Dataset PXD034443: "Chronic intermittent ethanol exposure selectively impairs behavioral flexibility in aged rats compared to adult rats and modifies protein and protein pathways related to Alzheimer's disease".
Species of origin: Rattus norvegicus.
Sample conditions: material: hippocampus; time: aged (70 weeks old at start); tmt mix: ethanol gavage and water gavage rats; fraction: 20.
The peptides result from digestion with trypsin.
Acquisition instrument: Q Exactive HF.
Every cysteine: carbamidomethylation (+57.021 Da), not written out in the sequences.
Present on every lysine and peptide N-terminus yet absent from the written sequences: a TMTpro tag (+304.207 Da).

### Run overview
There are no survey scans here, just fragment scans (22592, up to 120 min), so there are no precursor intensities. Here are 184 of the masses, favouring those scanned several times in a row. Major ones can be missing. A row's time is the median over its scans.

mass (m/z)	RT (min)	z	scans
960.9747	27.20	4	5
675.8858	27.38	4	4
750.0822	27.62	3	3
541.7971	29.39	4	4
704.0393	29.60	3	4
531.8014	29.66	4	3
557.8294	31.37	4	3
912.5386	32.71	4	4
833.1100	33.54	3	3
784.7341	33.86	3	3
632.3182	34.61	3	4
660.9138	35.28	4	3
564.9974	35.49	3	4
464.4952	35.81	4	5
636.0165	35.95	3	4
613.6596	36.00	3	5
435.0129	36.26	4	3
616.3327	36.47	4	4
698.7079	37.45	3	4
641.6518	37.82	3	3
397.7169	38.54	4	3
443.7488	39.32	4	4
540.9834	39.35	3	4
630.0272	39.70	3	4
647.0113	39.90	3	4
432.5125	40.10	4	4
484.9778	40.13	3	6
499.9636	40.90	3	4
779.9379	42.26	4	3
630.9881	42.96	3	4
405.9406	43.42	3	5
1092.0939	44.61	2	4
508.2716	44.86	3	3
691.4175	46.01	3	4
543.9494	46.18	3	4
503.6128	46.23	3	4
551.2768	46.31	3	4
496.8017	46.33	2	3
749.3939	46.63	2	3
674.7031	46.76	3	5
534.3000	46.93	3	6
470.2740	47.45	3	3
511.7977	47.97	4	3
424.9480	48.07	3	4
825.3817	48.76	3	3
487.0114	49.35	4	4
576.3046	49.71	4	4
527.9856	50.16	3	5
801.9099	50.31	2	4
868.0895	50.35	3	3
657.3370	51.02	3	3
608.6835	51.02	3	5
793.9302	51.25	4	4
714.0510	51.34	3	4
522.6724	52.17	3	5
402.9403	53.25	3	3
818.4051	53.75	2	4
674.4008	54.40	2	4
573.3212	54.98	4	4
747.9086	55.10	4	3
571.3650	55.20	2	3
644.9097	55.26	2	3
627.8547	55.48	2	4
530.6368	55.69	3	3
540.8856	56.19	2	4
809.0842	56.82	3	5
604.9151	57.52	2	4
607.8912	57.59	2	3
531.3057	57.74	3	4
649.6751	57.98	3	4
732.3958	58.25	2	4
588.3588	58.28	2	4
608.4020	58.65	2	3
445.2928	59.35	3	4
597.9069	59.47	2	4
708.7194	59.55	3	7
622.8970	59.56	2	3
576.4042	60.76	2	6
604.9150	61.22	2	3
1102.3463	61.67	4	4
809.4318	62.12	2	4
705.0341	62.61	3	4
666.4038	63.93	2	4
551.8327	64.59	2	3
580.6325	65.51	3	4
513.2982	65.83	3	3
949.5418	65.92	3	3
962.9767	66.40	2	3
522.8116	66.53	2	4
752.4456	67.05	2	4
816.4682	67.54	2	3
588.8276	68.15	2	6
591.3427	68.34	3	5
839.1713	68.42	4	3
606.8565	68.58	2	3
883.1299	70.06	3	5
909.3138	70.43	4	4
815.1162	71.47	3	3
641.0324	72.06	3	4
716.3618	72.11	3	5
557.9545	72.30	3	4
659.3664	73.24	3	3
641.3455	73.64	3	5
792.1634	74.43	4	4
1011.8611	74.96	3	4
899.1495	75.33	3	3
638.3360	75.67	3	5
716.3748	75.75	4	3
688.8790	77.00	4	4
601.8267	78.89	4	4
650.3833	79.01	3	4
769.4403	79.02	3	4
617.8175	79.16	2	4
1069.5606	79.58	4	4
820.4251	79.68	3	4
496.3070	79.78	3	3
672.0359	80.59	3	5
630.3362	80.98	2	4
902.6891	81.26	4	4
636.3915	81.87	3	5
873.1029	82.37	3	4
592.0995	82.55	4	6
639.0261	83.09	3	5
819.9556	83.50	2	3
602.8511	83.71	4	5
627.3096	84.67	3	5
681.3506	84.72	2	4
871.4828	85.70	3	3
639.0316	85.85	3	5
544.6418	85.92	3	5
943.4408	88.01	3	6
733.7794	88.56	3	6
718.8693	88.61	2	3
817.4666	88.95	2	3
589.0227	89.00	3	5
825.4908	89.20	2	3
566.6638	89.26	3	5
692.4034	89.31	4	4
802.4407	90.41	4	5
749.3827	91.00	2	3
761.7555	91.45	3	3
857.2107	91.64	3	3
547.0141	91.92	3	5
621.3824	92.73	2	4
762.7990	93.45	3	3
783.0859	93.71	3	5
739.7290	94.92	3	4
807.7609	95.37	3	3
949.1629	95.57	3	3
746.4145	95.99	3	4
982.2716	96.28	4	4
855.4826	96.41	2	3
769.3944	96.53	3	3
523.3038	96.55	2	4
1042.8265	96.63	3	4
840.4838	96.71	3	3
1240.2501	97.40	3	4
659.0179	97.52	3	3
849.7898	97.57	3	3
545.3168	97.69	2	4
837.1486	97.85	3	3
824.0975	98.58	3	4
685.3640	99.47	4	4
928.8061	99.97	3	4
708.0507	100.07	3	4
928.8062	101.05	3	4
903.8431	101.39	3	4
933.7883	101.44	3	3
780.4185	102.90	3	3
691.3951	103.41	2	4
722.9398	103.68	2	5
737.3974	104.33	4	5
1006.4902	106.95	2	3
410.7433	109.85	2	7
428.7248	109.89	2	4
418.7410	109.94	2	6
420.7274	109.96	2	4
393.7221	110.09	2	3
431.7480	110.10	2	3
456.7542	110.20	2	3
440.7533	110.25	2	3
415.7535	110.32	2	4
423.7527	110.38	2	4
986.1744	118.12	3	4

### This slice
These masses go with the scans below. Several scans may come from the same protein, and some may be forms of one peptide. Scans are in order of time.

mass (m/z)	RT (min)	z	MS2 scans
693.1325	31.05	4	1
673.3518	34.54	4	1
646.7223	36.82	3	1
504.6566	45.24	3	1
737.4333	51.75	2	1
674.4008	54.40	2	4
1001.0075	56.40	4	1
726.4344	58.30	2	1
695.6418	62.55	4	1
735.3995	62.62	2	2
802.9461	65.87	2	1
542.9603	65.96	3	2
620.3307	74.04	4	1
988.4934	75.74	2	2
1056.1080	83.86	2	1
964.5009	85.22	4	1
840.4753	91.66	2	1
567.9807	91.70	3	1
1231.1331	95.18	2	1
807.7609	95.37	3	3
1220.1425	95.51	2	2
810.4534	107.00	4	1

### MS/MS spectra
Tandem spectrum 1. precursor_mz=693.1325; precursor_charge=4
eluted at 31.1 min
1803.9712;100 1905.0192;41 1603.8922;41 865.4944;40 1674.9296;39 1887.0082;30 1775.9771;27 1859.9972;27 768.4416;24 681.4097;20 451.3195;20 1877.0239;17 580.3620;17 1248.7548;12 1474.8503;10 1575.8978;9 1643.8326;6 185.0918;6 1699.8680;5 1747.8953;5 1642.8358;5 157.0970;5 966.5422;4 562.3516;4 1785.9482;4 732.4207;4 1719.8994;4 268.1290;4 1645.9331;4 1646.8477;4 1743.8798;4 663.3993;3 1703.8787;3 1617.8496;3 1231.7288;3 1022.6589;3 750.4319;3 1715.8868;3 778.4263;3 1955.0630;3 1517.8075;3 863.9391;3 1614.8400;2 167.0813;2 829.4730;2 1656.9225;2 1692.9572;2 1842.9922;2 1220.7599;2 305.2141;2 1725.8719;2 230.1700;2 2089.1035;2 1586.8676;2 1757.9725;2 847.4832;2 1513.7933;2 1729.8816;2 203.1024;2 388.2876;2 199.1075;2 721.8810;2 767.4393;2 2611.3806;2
Peaks accounted for: PS-28 internal (157.0970), PS-18 internal (167.0813), PS internal (185.0918), TP internal (199.1075), cleaved tag (305.2141), y1 (451.3195), y2-18 (562.3516), y2 (580.3620), y3-18 (663.3993), y3 (681.4097), y4-18 (750.4319), y4 (768.4416), y5-18 (847.4832), y5 (865.4944), y6 (966.5422), b3 (1022.6589), a5 (1220.7599), b5-17 (1231.7288), b5 (1248.7548), b7 (1474.8503), a8 (1575.8978), b8-17 (1586.8676), b8 (1603.8922), b9-18 (1656.9225), b9 (1674.9296), a10 (1775.9771), b10-18 (1785.9482), b10 (1803.9712), a11 (1877.0239), b11-18 (1887.0082), b11 (1905.0192), b13 (2089.1035)
Assignment: KREPEPEEAETPSTEK
Match probability: 99%

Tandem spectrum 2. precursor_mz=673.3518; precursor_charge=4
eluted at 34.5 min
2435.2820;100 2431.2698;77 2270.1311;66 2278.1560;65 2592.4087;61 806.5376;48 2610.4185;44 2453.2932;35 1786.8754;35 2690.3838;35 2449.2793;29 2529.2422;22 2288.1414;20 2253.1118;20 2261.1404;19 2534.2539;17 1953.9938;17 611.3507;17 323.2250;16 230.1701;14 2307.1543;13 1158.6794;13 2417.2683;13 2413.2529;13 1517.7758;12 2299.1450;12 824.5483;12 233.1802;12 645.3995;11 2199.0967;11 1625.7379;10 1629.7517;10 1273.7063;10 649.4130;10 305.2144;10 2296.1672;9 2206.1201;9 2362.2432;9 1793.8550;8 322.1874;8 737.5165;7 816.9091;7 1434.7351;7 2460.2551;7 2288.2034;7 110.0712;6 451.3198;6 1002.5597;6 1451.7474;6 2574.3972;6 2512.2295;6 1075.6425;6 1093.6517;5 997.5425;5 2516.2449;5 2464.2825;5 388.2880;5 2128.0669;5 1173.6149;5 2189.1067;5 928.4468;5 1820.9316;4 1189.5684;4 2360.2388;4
Peaks accounted for: cleaved tag (305.2144), y1 (451.3198), y2 (611.3507), b1 (737.5165), b2-98 (806.5376), y8^2 (816.9091), y11-98^2 (928.4468), b5-98 (1075.6425), y4 (1158.6794), b5 (1173.6149), y5 (1273.7063), b8-98 (1434.7351), y7 (1517.7758), y10 (1786.8754), parent (2690.3838)
Assignment: KS[+79.9663]PGDEDDKDCK
Match probability: 95%

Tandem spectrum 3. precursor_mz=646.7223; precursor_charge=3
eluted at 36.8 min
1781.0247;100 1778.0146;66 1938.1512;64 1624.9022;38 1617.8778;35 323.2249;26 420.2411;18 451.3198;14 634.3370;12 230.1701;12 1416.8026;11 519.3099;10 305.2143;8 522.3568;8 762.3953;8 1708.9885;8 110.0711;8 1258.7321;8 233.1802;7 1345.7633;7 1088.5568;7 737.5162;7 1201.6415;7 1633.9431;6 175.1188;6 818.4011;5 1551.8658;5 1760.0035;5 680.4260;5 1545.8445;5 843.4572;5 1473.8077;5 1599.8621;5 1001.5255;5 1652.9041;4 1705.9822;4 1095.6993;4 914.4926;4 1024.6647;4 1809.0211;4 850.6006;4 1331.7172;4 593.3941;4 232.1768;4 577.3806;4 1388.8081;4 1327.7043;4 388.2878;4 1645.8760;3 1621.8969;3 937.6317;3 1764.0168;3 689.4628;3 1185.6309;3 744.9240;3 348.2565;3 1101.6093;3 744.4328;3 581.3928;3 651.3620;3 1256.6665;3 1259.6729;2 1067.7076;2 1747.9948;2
Peaks accounted for: cleaved tag (305.2143), y1 (451.3198), y2 (522.3568), y3 (593.3941), y4 (680.4260), b1 (737.5162), y5 (843.4572), b2 (850.6006), y6 (914.4926), b3 (937.6317), y7 (1001.5255), b4 (1024.6647), a5 (1067.7076), y8 (1088.5568), b5 (1095.6993), y9 (1201.6415), b6 (1258.7321), b7 (1345.7633), a8 (1388.8081), b8 (1416.8026), parent (1938.1512)
Assignment: KLSSAM[+31.9898]SAAK
Match probability: 90%

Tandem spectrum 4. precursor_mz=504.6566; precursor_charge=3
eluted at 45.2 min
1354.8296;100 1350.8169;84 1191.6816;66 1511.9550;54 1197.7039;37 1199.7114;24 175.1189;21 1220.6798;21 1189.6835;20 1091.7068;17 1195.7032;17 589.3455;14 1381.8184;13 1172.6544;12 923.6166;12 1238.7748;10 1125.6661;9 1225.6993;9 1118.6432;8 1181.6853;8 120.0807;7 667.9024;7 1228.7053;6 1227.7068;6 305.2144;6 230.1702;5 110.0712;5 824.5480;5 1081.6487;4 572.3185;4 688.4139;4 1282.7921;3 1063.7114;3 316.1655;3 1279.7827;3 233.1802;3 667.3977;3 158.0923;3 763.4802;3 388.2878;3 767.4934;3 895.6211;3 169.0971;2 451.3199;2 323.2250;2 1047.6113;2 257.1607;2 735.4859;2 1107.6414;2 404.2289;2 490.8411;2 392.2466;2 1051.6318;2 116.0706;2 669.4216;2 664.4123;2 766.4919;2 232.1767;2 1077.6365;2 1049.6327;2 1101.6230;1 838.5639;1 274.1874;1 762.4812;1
Peaks accounted for: imm(F) (120.0807), y1-17 (158.0923), y1 (175.1189), y2-17 (257.1607), y2 (274.1874), cleaved tag (305.2144), b1 (392.2466), y3-17 (404.2289), y5-17 (572.3185), y5 (589.3455), b7^2 (669.4216), y6 (688.4139), b2 (824.5480), a3 (895.6211), b3 (923.6166), a5 (1063.7114), b5 (1091.7068), b6 (1238.7748), parent (1511.9550)
Assignment: SKVPAFVR
Match probability: 99%

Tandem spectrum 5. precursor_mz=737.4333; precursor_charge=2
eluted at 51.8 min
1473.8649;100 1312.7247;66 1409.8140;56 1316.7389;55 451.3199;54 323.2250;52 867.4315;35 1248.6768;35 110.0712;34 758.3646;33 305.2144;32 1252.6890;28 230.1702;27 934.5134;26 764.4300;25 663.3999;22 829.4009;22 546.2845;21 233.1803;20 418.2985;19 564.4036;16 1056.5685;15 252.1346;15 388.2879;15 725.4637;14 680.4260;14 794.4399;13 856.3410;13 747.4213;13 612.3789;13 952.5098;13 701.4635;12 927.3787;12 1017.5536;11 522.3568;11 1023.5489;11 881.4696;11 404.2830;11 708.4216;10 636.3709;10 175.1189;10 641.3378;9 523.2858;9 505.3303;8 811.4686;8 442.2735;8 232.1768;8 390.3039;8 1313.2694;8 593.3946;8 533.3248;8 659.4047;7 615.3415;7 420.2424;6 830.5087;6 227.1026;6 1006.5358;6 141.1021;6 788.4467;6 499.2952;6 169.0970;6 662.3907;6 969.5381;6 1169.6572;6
Relative to scan 3, the neutral mass is about 464.29 Da lighter. Shared peaks include scan 3's y1, y2, y3 and y4. Moved by the same mass: scan 3's b6 to 794.4399 (b5 here), b7 to 881.4696 (b6 here), b8 to 952.5098 (b7 here).
Peaks accounted for: cleaved tag (305.2144), a1 (390.3039), b1 (418.2985), y1 (451.3199), b2 (505.3303), y2 (522.3568), y3 (593.3946), b4 (663.3999), y4 (680.4260), b5 (794.4399), y5 (811.4686), b6 (881.4696), b7 (952.5098), y7 (969.5381), b8 (1023.5489), y8 (1056.5685), parent (1473.8649)
Assignment: LSSAMSAAK
Match probability: 99%

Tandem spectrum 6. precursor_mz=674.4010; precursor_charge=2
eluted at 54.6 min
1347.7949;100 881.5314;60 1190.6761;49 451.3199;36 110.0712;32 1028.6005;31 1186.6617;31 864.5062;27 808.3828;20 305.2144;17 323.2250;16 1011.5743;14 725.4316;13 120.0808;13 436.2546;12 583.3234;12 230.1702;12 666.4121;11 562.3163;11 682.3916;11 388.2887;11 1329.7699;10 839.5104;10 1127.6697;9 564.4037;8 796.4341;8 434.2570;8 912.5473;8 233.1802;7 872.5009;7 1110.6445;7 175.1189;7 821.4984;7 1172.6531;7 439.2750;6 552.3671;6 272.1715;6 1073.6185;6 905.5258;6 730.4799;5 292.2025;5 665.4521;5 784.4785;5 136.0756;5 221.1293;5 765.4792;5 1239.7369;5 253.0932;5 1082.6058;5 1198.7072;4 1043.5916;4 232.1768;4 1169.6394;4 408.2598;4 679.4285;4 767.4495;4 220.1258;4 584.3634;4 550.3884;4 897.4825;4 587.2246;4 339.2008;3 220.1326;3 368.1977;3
Peaks accounted for: imm(F) (120.0808), cleaved tag (305.2144), a1 (408.2598), b1 (436.2546), y1 (451.3199), y2 (552.3671), b2 (583.3234), y5 (765.4792), b5 (796.4341), b6 (897.4825), y6 (912.5473), parent (1347.7949)
Assignment: MFAAATK
Match probability: 85%

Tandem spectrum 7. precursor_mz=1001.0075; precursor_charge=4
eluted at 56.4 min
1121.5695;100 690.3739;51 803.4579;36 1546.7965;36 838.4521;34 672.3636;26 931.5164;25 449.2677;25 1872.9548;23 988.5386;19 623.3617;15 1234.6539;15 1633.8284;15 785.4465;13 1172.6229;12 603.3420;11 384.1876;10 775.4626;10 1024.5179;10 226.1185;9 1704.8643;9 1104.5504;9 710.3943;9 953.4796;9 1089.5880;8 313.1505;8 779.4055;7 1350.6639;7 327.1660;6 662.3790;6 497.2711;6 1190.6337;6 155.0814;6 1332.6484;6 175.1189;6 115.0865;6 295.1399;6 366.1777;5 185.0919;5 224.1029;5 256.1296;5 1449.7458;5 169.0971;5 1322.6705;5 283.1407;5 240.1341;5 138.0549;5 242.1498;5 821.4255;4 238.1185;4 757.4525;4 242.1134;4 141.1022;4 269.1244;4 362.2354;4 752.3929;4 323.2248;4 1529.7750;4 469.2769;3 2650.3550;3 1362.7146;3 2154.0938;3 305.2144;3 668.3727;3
Peaks accounted for: PA-28 internal (141.1022), PG internal (155.0814), PA internal (169.0971), y1 (175.1189), SP internal (185.0919), SPG-18 internal (224.1029), PQ internal (226.1185), PGT-18 internal (238.1185), PAA internal (240.1341), SPG internal (242.1134), IQ internal (242.1498), PGT internal (256.1296), GPQ internal (283.1407), PSQ-18 internal (295.1399), cleaved tag (305.2144), PSQ internal (313.1505), PAAS internal (327.1660), b1 (362.2354), PGTQ internal (384.1876), b2 (449.2677), PGTQL internal (497.2711), b4 (603.3420), y5 (623.3617), a5 (662.3790), b5-18 (672.3636), b5 (690.3739), y6 (710.3943), a6 (775.4626), b6-18 (785.4465), b6 (803.4579), y7-17 (821.4255), y7 (838.4521), b7 (931.5164), y8 (953.4796), b8 (988.5386), y9 (1024.5179), b9 (1089.5880), y32^3 (1104.5504), y10 (1121.5695), b10-18 (1172.6229), b10 (1190.6337), y11 (1234.6539), a11 (1322.6705), b11-18 (1332.6484), b11 (1350.6639), y12 (1362.7146), y13 (1449.7458), y14-17 (1529.7750), y14 (1546.7965), y15 (1633.8284), y16 (1704.8643), y18 (1872.9548)
Assignment: GSPGSIQGTTCPGTQLGPQPAASPSQLPADQSPHTLR
Match probability: 99%

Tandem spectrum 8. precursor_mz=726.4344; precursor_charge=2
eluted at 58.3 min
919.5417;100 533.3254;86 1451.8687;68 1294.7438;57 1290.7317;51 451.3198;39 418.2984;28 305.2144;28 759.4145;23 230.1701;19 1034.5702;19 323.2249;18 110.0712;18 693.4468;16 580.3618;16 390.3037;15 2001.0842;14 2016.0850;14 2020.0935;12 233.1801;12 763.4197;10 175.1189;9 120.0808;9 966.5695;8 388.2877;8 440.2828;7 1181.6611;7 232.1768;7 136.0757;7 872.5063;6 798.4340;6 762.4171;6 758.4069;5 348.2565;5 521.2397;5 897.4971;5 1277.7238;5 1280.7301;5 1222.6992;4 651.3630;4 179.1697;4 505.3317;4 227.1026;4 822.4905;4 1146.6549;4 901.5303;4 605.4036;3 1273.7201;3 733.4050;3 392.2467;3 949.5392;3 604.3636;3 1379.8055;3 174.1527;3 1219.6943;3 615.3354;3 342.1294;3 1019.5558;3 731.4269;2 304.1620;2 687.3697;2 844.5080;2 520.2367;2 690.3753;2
Peaks accounted for: PE internal (227.1026), cleaved tag (305.2144), DPE internal (342.1294), a1 (390.3037), b1 (418.2984), y1 (451.3198), a2 (505.3317), b2 (533.3254), y2 (580.3618), y3 (693.4468), a4 (731.4269), b4 (759.4145), y4 (822.4905), a5 (844.5080), b5 (872.5063), y5-18 (901.5303), y5 (919.5417), y6 (1034.5702), parent (1451.8687)
Assignment: LDPELEK
Match probability: 90%
Lower-ranked matches: IDPELEK (10%)

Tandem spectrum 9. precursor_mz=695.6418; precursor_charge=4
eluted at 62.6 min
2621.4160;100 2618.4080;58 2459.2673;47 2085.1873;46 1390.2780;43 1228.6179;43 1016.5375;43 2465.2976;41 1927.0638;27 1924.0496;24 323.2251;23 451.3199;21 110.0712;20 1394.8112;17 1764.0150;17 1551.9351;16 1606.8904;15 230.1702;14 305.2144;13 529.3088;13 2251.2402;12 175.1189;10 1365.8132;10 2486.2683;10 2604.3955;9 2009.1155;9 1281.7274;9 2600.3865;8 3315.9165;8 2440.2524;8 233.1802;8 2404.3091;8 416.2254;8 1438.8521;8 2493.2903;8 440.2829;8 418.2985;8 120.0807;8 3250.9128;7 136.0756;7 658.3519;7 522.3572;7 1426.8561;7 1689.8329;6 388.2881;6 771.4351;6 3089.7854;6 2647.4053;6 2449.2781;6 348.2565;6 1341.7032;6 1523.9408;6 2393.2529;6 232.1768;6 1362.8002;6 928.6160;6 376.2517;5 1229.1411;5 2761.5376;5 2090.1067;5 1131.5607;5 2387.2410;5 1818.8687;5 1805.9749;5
Peaks accounted for: no ion series assigned
Assignment: unassigned

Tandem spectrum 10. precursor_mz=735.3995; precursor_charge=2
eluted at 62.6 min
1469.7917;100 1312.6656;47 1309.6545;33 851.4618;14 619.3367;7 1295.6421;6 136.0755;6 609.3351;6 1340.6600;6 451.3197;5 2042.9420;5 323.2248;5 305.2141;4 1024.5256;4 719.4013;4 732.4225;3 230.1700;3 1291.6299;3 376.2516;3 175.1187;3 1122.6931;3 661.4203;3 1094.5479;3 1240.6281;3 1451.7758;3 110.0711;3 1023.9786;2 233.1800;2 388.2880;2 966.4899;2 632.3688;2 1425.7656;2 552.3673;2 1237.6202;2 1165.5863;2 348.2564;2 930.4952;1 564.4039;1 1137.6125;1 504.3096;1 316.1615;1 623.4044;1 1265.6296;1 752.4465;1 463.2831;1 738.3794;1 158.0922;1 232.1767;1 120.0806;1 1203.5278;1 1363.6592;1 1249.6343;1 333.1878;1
Peaks accounted for: imm(Y) (136.0755), y1-17 (158.0922), y1 (175.1187), cleaved tag (305.2141), y3-17 (316.1615), y3 (333.1878), a1 (348.2564), b1 (376.2516), b2 (504.3096), y5 (609.3351), b3 (619.3367), b4 (732.4225), y6 (738.3794), y7 (851.4618), y8 (966.4899), b6 (1024.5256), y9 (1094.5479), b7 (1137.6125), parent (1469.7917)
Assignment: AQDLEYLTGR
Match probability: 99%

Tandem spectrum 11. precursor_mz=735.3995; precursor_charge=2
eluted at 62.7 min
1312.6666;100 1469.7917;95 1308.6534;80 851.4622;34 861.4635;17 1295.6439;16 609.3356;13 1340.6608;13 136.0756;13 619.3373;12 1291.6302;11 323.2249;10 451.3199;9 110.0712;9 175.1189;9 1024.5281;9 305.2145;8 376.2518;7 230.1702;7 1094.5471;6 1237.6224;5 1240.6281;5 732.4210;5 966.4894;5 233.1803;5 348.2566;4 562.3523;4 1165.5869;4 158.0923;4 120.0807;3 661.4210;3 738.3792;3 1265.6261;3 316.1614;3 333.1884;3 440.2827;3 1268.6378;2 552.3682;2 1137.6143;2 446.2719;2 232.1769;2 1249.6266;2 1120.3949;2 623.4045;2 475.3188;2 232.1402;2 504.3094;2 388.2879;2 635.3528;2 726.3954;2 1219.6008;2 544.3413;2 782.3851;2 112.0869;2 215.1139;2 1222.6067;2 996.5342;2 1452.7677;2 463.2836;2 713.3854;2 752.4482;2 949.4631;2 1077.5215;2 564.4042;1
Same precursor as scan 10 and at about the same time. Shared peaks include that scan's b7, y1, y3, y5, y6, y7, y8 and y9.
Peaks accounted for: imm(R-17) (112.0869), imm(Y) (136.0756), y1-17 (158.0923), y1 (175.1189), y2-17 (215.1139), y2 (232.1402), cleaved tag (305.2145), y3-17 (316.1614), y3 (333.1884), a1 (348.2566), b1 (376.2518), y4 (446.2719), b2 (504.3094), y5 (609.3356), b3 (619.3373), parent-18^2 (726.3954), b4 (732.4210), y6 (738.3792), y7 (851.4622), b5 (861.4635), y8-17 (949.4631), y8 (966.4894), a6 (996.5342), b6 (1024.5281), y9-17 (1077.5215), y9 (1094.5471), b7 (1137.6143), parent (1469.7917)
Assignment: AQDLEYLTGR
Match probability: 99%

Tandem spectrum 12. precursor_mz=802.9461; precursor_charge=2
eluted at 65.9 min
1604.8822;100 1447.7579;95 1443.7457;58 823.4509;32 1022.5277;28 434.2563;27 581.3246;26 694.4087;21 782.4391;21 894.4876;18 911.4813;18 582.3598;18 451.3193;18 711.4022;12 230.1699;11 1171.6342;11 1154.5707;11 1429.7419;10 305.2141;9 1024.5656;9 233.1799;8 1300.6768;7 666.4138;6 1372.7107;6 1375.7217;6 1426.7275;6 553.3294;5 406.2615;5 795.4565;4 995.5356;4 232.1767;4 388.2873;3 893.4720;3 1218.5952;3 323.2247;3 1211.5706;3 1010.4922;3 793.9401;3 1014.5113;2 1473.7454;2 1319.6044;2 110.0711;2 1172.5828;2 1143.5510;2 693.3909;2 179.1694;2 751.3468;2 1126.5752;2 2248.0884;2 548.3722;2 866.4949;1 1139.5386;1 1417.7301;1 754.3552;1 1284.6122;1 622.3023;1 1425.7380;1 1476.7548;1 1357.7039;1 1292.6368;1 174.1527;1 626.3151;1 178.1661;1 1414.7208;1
Peaks accounted for: cleaved tag (305.2141), a1 (406.2615), b1 (434.2563), y1 (451.3193), a2 (553.3294), b2 (581.3246), y2 (582.3598), a3 (666.4138), y3-18 (693.3909), b3 (694.4087), y3 (711.4022), y4 (782.4391), parent-18^2 (793.9401), a4 (795.4565), b4 (823.4509), a5 (866.4949), y5-18 (893.4720), b5 (894.4876), y5 (911.4813), y6 (1024.5656), a7 (1126.5752), b7 (1154.5707), y7 (1171.6342), parent (1604.8822)
Assignment: EFIEAEMK
Match probability: 99%

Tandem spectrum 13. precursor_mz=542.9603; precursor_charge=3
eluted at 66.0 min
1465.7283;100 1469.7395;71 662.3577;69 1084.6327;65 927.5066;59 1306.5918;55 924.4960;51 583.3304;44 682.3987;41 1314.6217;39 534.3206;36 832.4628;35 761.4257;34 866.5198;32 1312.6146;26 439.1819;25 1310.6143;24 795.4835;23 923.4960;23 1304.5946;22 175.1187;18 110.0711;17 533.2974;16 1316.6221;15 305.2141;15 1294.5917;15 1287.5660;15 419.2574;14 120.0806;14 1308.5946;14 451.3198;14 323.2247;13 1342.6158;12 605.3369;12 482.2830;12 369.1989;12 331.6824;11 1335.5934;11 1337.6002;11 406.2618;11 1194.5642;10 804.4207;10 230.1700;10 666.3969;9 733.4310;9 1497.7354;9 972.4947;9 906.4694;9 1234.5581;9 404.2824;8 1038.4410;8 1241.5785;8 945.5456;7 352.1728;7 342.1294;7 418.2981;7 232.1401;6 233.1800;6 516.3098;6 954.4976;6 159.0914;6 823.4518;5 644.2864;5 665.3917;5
Peaks accounted for: no ion series assigned
Assignment: none found

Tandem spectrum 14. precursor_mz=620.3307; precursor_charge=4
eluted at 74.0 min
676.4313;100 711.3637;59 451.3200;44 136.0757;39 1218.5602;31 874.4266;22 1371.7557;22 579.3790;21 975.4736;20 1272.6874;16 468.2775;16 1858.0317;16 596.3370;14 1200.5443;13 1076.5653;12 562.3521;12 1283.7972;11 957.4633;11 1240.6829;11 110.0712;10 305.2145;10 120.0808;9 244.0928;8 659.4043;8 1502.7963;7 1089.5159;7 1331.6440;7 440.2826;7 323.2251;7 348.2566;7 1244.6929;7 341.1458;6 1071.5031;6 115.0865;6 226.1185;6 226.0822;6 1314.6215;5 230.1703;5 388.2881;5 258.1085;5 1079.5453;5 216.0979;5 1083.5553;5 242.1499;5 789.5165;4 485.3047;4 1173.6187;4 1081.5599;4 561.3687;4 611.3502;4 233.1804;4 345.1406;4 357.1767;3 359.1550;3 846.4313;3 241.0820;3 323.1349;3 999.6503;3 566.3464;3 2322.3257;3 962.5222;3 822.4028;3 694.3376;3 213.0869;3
Peaks accounted for: imm(Y) (136.0757), TN internal (216.0979), PQ internal (226.1185), LQ internal (242.1499), QD internal (244.0928), QE internal (258.1085), cleaved tag (305.2145), QET-18 internal (341.1458), TNE internal (345.1406), NEL internal (357.1767), QET internal (359.1550), a1 (440.2826), y1 (451.3200), b1 (468.2775), y2-18 (561.3687), y2-17 (562.3521), y2 (579.3790), b2 (596.3370), y3-17 (659.4043), y3 (676.4313), b3-17 (694.3376), b3 (711.3637), y4 (789.5165), a4 (846.4313), b4 (874.4266), b5-18 (957.4633), b5 (975.4736), b6-18 (1071.5031), b6 (1089.5159), b7-18 (1200.5443), b7 (1218.5602), b8-17 (1314.6215), b8 (1331.6440)
Assignment: YQDYTNELQETLPQK
Match probability: 99%

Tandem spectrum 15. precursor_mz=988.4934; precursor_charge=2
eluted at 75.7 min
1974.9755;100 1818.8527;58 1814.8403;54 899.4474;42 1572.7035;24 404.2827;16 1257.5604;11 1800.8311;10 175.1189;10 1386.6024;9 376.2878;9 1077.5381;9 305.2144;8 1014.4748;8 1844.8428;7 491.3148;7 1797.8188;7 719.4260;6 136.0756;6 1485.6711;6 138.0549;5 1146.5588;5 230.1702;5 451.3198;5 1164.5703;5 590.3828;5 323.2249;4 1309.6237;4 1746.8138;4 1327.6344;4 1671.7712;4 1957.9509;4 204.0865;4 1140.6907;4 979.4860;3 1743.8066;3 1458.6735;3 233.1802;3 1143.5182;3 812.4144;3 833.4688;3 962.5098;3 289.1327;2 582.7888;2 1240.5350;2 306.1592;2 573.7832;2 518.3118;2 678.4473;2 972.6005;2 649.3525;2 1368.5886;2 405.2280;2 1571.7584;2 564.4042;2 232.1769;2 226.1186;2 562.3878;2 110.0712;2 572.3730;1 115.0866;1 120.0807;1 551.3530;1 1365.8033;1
Peaks accounted for: imm(Y) (136.0756), y1 (175.1189), y2-17 (289.1327), cleaved tag (305.2144), y2 (306.1592), a1 (376.2878), b1 (404.2827), y3 (405.2280), b2 (491.3148), y4 (518.3118), a3 (562.3878), b3-18 (572.3730), b3 (590.3828), y5 (649.3525), b4 (719.4260), y6 (812.4144), b5 (833.4688), y7 (899.4474), b6 (962.5098), parent-18^2 (979.4860), y8 (1014.4748), b7 (1077.5381), y9 (1143.5182), b8-18 (1146.5588), b8 (1164.5703), y10-17 (1240.5350), y10 (1257.5604), b9-18 (1309.6237), b9 (1327.6344), y11-18 (1368.5886), y11 (1386.6024), b10 (1458.6735), y12 (1485.6711), b11 (1571.7584), y13 (1572.7035)
Assignment: VSVENEDSYMLVMR
Match probability: 99%

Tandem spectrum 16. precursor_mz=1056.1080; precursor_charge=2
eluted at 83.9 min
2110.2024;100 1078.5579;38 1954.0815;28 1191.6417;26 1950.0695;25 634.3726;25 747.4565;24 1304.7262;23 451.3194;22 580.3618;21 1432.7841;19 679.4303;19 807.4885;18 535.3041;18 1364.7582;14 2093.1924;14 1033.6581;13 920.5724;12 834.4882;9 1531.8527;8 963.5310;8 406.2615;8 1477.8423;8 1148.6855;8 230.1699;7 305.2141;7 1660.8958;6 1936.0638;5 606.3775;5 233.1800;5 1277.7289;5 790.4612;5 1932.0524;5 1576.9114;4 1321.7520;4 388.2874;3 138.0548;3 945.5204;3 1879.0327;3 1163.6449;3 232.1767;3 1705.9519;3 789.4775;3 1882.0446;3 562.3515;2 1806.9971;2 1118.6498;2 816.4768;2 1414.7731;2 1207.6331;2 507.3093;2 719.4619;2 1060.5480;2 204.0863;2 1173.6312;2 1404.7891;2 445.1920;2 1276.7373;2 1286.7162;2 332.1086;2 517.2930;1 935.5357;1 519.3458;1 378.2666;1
Peaks accounted for: cleaved tag (305.2141), SED internal (332.1086), a1 (378.2666), b1 (406.2615), LSED internal (445.1920), y1 (451.3194), a2 (507.3093), b2-18 (517.2930), b2 (535.3041), y2-18 (562.3515), y2 (580.3618), a3 (606.3775), b3 (634.3726), y3 (679.4303), a4 (719.4619), b4 (747.4565), y4-18 (789.4775), y4-17 (790.4612), y4 (807.4885), b5-18 (816.4768), b5 (834.4882), y5 (920.5724), a6 (935.5357), b6-18 (945.5204), b6 (963.5310), y6 (1033.6581), b7-18 (1060.5480), b7 (1078.5579), y7 (1148.6855), a8 (1163.6449), b8-18 (1173.6312), b8 (1191.6417), a9 (1276.7373), y8 (1277.7289), b9-18 (1286.7162), b9 (1304.7262), y9 (1364.7582), a10 (1404.7891), b10-18 (1414.7731), b10 (1432.7841), y10 (1477.8423), b11 (1531.8527), y11 (1576.9114), b12 (1660.8958), y12 (1705.9519)
Assignment: TEVLSEDLLQVEK
Match probability: 99%

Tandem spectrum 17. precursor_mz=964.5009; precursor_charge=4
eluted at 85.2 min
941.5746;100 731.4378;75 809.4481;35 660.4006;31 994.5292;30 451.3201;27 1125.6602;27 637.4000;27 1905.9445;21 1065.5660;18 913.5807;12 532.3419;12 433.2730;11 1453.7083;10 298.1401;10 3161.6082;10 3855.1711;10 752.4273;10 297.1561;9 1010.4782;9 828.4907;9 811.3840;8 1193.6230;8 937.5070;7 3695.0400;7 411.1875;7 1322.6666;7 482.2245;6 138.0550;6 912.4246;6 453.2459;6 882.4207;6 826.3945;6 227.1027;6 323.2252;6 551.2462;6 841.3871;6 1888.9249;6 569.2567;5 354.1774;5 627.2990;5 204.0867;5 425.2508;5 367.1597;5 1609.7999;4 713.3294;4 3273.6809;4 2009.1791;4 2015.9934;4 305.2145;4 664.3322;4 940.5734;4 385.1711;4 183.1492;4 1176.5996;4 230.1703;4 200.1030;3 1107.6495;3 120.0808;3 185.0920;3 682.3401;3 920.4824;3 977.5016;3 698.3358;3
Peaks accounted for: no ion series assigned
Assignment: no reliable match

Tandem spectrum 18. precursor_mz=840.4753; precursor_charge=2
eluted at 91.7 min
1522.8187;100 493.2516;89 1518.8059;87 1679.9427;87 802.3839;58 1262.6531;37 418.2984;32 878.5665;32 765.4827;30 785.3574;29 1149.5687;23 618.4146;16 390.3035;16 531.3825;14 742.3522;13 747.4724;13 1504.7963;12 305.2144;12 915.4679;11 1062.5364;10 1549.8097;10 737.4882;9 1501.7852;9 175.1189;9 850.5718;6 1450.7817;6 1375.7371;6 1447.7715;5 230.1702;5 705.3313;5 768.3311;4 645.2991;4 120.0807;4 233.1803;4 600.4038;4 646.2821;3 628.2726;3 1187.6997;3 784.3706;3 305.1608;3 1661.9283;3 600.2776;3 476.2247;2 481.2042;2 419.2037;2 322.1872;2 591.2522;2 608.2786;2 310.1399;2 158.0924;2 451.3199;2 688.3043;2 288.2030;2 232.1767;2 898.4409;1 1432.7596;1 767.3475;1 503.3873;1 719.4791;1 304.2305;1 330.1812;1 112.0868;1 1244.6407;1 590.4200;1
Peaks accounted for: imm(R-17) (112.0868), imm(F) (120.0807), y1-17 (158.0924), y1 (175.1189), y2-17 (305.1608), cleaved tag (305.2144), PPD internal (310.1399), y2 (322.1872), a1 (390.3035), b1 (418.2984), y3-17 (419.2037), y4-17 (476.2247), PPDGN internal (481.2042), y4 (493.2516), a2 (503.3873), b2 (531.3825), a3 (590.4200), y5-17 (591.2522), b3-18 (600.4038), y5 (608.2786), b3 (618.4146), PPDGNF internal (628.2726), y6-17 (688.3043), y6 (705.3313), a4 (737.4882), b4-18 (747.4724), b4 (765.4827), y7-18 (784.3706), y7-17 (785.3574), y7 (802.3839), a5 (850.5718), b5 (878.5665), y8-17 (898.4409), y8 (915.4679), y9 (1062.5364), y10 (1149.5687), b8 (1187.6997), y11-18 (1244.6407), y11 (1262.6531), parent (1679.9427)
Assignment: ILSFIPPDGNFR
Match probability: 99%

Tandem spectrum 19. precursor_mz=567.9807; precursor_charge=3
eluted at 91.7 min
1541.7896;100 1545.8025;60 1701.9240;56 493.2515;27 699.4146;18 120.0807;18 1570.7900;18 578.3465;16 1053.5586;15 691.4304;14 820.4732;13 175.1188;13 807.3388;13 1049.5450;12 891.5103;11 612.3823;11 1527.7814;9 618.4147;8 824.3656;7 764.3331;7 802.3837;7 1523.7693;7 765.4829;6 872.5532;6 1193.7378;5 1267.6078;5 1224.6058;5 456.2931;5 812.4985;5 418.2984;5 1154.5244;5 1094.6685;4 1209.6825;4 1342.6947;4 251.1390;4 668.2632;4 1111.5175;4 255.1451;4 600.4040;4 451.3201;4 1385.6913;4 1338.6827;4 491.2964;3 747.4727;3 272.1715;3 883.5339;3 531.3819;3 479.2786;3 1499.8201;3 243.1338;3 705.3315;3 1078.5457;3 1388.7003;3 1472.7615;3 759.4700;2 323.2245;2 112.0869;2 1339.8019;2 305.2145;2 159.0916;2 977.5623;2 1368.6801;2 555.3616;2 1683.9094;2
Peaks accounted for: no ion series assigned
Assignment: unknown

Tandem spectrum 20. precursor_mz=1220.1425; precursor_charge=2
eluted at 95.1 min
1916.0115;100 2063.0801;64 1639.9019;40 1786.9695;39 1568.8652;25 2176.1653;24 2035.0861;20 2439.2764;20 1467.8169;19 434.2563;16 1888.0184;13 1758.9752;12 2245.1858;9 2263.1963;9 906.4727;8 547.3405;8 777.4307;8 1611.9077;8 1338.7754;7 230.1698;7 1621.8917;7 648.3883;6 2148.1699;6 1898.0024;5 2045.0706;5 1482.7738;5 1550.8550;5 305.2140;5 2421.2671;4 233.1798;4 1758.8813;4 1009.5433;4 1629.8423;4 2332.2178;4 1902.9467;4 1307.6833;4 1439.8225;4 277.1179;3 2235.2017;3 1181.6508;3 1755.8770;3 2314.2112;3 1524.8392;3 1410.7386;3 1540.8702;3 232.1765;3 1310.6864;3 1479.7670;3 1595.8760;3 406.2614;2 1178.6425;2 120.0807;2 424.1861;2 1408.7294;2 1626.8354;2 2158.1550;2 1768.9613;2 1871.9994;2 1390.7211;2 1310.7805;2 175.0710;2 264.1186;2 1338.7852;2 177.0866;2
Peaks accounted for: imm(F) (120.0807), SS internal (175.0710), y2 (177.0866), y3 (264.1186), FE internal (277.1179), cleaved tag (305.2140), a1 (406.2614), FEF internal (424.1861), b1 (434.2563), b2 (547.3405), b3 (648.3883), b4 (777.4307), b5 (906.4727), a6 (1310.7805), b6 (1338.7754), a7 (1439.8225), b7 (1467.8169), a8 (1540.8702), b8-18 (1550.8550), b8 (1568.8652), a9 (1611.9077), b9-18 (1621.8917), b9 (1639.9019), a10 (1758.9752), b10-18 (1768.9613), b10 (1786.9695), a11 (1888.0184), b11-18 (1898.0024), b11 (1916.0115), a12 (2035.0861), b12-18 (2045.0706), b12 (2063.0801), a13 (2148.1699), b13-18 (2158.1550), b13 (2176.1653), a14 (2235.2017), b14-18 (2245.1858), b14 (2263.1963), b15-18 (2332.2178), parent (2439.2764)
Assignment: ELTEEKETAFEFLSSA
Match probability: 99%

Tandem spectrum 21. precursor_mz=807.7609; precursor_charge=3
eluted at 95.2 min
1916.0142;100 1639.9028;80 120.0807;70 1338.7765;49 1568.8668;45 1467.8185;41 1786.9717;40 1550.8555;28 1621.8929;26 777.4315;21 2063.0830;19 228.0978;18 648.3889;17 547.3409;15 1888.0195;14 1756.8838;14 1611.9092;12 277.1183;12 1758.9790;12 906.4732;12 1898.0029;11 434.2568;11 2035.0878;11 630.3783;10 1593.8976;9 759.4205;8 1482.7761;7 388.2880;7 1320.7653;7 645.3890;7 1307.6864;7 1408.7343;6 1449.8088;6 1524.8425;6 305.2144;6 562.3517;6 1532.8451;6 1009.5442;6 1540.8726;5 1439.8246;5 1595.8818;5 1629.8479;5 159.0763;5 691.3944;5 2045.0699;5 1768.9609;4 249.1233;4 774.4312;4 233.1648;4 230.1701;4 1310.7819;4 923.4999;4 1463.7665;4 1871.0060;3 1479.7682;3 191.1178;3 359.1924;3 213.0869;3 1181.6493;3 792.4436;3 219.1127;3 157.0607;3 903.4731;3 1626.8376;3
Relative to scan 20, this peptide measures about 18.01 Da lighter. The peaks in common include scan 20's b5, b6, b7, b8, b9, b10, b11 and b12. Shifted by that mass: that scan's y2 to 159.0763.
Peaks accounted for: imm(F) (120.0807), SS[-18.0106] internal (157.0607), y2 (159.0763), AF-28 internal (191.1178), AF internal (219.1127), y3-18 (228.0978), FE-28 internal (249.1233), FE internal (277.1183), cleaved tag (305.2144), y4 (359.1924), b1 (434.2568), b2 (547.3409), EK internal (562.3517), b3-18 (630.3783), b3 (648.3889), EEK internal (691.3944), b4-18 (759.4205), b4 (777.4315), TEEK internal (792.4436), b5 (906.4732), a6 (1310.7819), b6-18 (1320.7653), b6 (1338.7765), a7 (1439.8246), b7-18 (1449.8088), b7 (1467.8185), a8 (1540.8726), b8-18 (1550.8555), b8 (1568.8668), a9 (1611.9092), b9-18 (1621.8929), y12-18 (1626.8376), b9 (1639.9028), a10 (1758.9790), b10-18 (1768.9609), b10 (1786.9717), a11 (1888.0195), b11-18 (1898.0029), b11 (1916.0142), a12 (2035.0878), b12-18 (2045.0699), b12 (2063.0830)
Assignment: ELTEEKETAFEFLSS[-18.0106]A
Match probability: 55%
Lower-ranked matches: ELTEEKETAFEFLS[-18.0106]SA (35%)

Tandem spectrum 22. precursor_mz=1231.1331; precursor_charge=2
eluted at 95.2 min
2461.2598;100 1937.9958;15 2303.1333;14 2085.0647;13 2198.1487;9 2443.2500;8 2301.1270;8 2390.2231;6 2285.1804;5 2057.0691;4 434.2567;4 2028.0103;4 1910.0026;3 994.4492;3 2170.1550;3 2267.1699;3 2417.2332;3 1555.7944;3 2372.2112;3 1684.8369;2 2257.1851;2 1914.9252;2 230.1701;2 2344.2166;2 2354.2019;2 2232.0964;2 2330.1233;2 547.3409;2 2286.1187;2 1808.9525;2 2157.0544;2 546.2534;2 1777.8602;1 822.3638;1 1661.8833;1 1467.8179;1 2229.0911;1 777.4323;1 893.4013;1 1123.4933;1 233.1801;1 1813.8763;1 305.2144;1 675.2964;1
Compared with scan 20, this peptide measures about 21.98 Da heavier. The peaks in common include scan 20's b1, b2, b4 and b7. Moved by the same mass: that scan's b11 to 1937.9958, b12 to 2085.0647, b13 to 2198.1487, b14 to 2285.1804.
Peaks accounted for: cleaved tag (305.2144), b1 (434.2567), b2 (547.3409), y6 (675.2964), b4 (777.4323), y7 (822.3638), y8 (893.4013), y9 (994.4492), y10 (1123.4933), b7 (1467.8179), y11 (1555.7944), y12 (1684.8369), y13 (1813.8763), a11 (1910.0026), y14 (1914.9252), b11 (1937.9958), y15 (2028.0103), a12 (2057.0691), b12 (2085.0647), a13 (2170.1550), b13 (2198.1487), a14 (2257.1851), b14-18 (2267.1699), b14 (2285.1804), a15 (2344.2166), b15-18 (2354.2019), b15 (2372.2112), parent (2461.2598)
Assignment: ELTEEKETAFEFLSSA with a sodium ion in place of a proton (+21.982 Da) (unlocalised)
Match probability: 90%

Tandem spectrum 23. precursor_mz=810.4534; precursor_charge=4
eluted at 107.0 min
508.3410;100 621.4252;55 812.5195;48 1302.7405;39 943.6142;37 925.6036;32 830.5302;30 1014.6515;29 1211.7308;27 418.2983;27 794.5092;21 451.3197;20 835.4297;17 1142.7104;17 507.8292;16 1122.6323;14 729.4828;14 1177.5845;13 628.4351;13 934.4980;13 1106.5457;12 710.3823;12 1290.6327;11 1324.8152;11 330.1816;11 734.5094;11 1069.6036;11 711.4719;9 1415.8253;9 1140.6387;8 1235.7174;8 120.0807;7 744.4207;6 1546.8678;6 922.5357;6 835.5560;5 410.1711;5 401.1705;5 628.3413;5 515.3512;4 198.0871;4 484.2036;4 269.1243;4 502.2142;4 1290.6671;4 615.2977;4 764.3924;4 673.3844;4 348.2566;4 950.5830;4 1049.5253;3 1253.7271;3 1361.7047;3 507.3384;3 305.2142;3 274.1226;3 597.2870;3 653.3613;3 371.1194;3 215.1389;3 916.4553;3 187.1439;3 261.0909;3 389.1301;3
Peaks accounted for: LT-28 internal (187.1439), LT internal (215.1389), ME internal (261.0909), CL internal (274.1226), cleaved tag (305.2142), GDDT internal (389.1301), b1 (418.2983), y1 (451.3197), y2 (508.3410), b2 (515.3512), y3 (621.4252), b3 (628.4351), b4-18 (711.4719), b4 (729.4828), y4 (734.5094), b5-18 (812.5195), b5 (830.5302), y5 (835.5560), b6-18 (925.6036), b6 (943.6142), y6 (950.5830), b7 (1014.6515), y8 (1122.6323), b8 (1142.7104), y9 (1235.7174), b9 (1302.7405), b10 (1415.8253), b11 (1546.8678)
Assignment: LPLTTLAQCLMEGSAILGDDTLLGK
Match probability: 99%

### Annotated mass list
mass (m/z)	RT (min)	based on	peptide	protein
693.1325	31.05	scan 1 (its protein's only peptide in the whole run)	KREPEPEEAETPSTEK	Dcps (rests on one peptide)
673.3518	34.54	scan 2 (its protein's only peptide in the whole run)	KS[+79.9663]PGDEDDKDCK	Hdgfl3 (rests on one peptide)
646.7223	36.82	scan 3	KLSSAM[+31.9898]SAAK	Mdh1
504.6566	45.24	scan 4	SKVPAFVR	Pitpnb
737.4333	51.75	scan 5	LSSAMSAAK	Mdh1
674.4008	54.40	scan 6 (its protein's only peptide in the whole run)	MFAAATK	Pjvk (rests on one peptide)
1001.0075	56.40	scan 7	GSPGSIQGTTCPGTQLGPQPAASPSQLPADQSPHTLR	Arhgap44
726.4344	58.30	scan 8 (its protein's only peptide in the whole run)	LDPELEK	Chd5 (rests on one peptide)
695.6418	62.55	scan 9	not assigned	-
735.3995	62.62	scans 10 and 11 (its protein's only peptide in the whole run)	AQDLEYLTGR	Slc4a3 (rests on one peptide)
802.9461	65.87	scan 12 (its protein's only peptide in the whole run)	EFIEAEMK	Nnt (rests on one peptide)
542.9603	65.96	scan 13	not assigned	-
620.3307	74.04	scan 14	YQDYTNELQETLPQK	Tbk1
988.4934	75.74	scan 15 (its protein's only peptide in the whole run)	VSVENEDSYMLVMR	Pip4k2c (rests on one peptide)
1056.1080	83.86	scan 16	TEVLSEDLLQVEK	Arhgap44
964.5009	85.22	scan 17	not assigned	-
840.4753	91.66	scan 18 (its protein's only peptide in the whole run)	ILSFIPPDGNFR	Ap3m2 (rests on one peptide)
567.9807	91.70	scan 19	not assigned	-
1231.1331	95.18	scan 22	ELTEEKETAFEFLSSA with a sodium ion in place of a proton (+21.982 Da) (unlocalised)	Mdh1
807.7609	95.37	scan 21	ELTEEKETAFEFLSS[-18.0106]A (site uncertain)	Mdh1
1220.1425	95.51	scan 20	ELTEEKETAFEFLSSA	Mdh1
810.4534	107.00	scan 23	LPLTTLAQCLMEGSAILGDDTLLGK	Arhgap44

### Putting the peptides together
- Scans 3, 5, 20, 21 and 22: 3 peptides of Malate dehydrogenase, cytoplasmic (Mdh1, O88989). These scans cover residues 239-248 and 319-334 of its 334 residues.
- Scans 7, 16 and 23: 3 peptides of Rho GTPase-activating protein 44 (Arhgap44, F1LQX4). These scans cover residues 22-34, 69-93 and 605-641 of its 814 residues.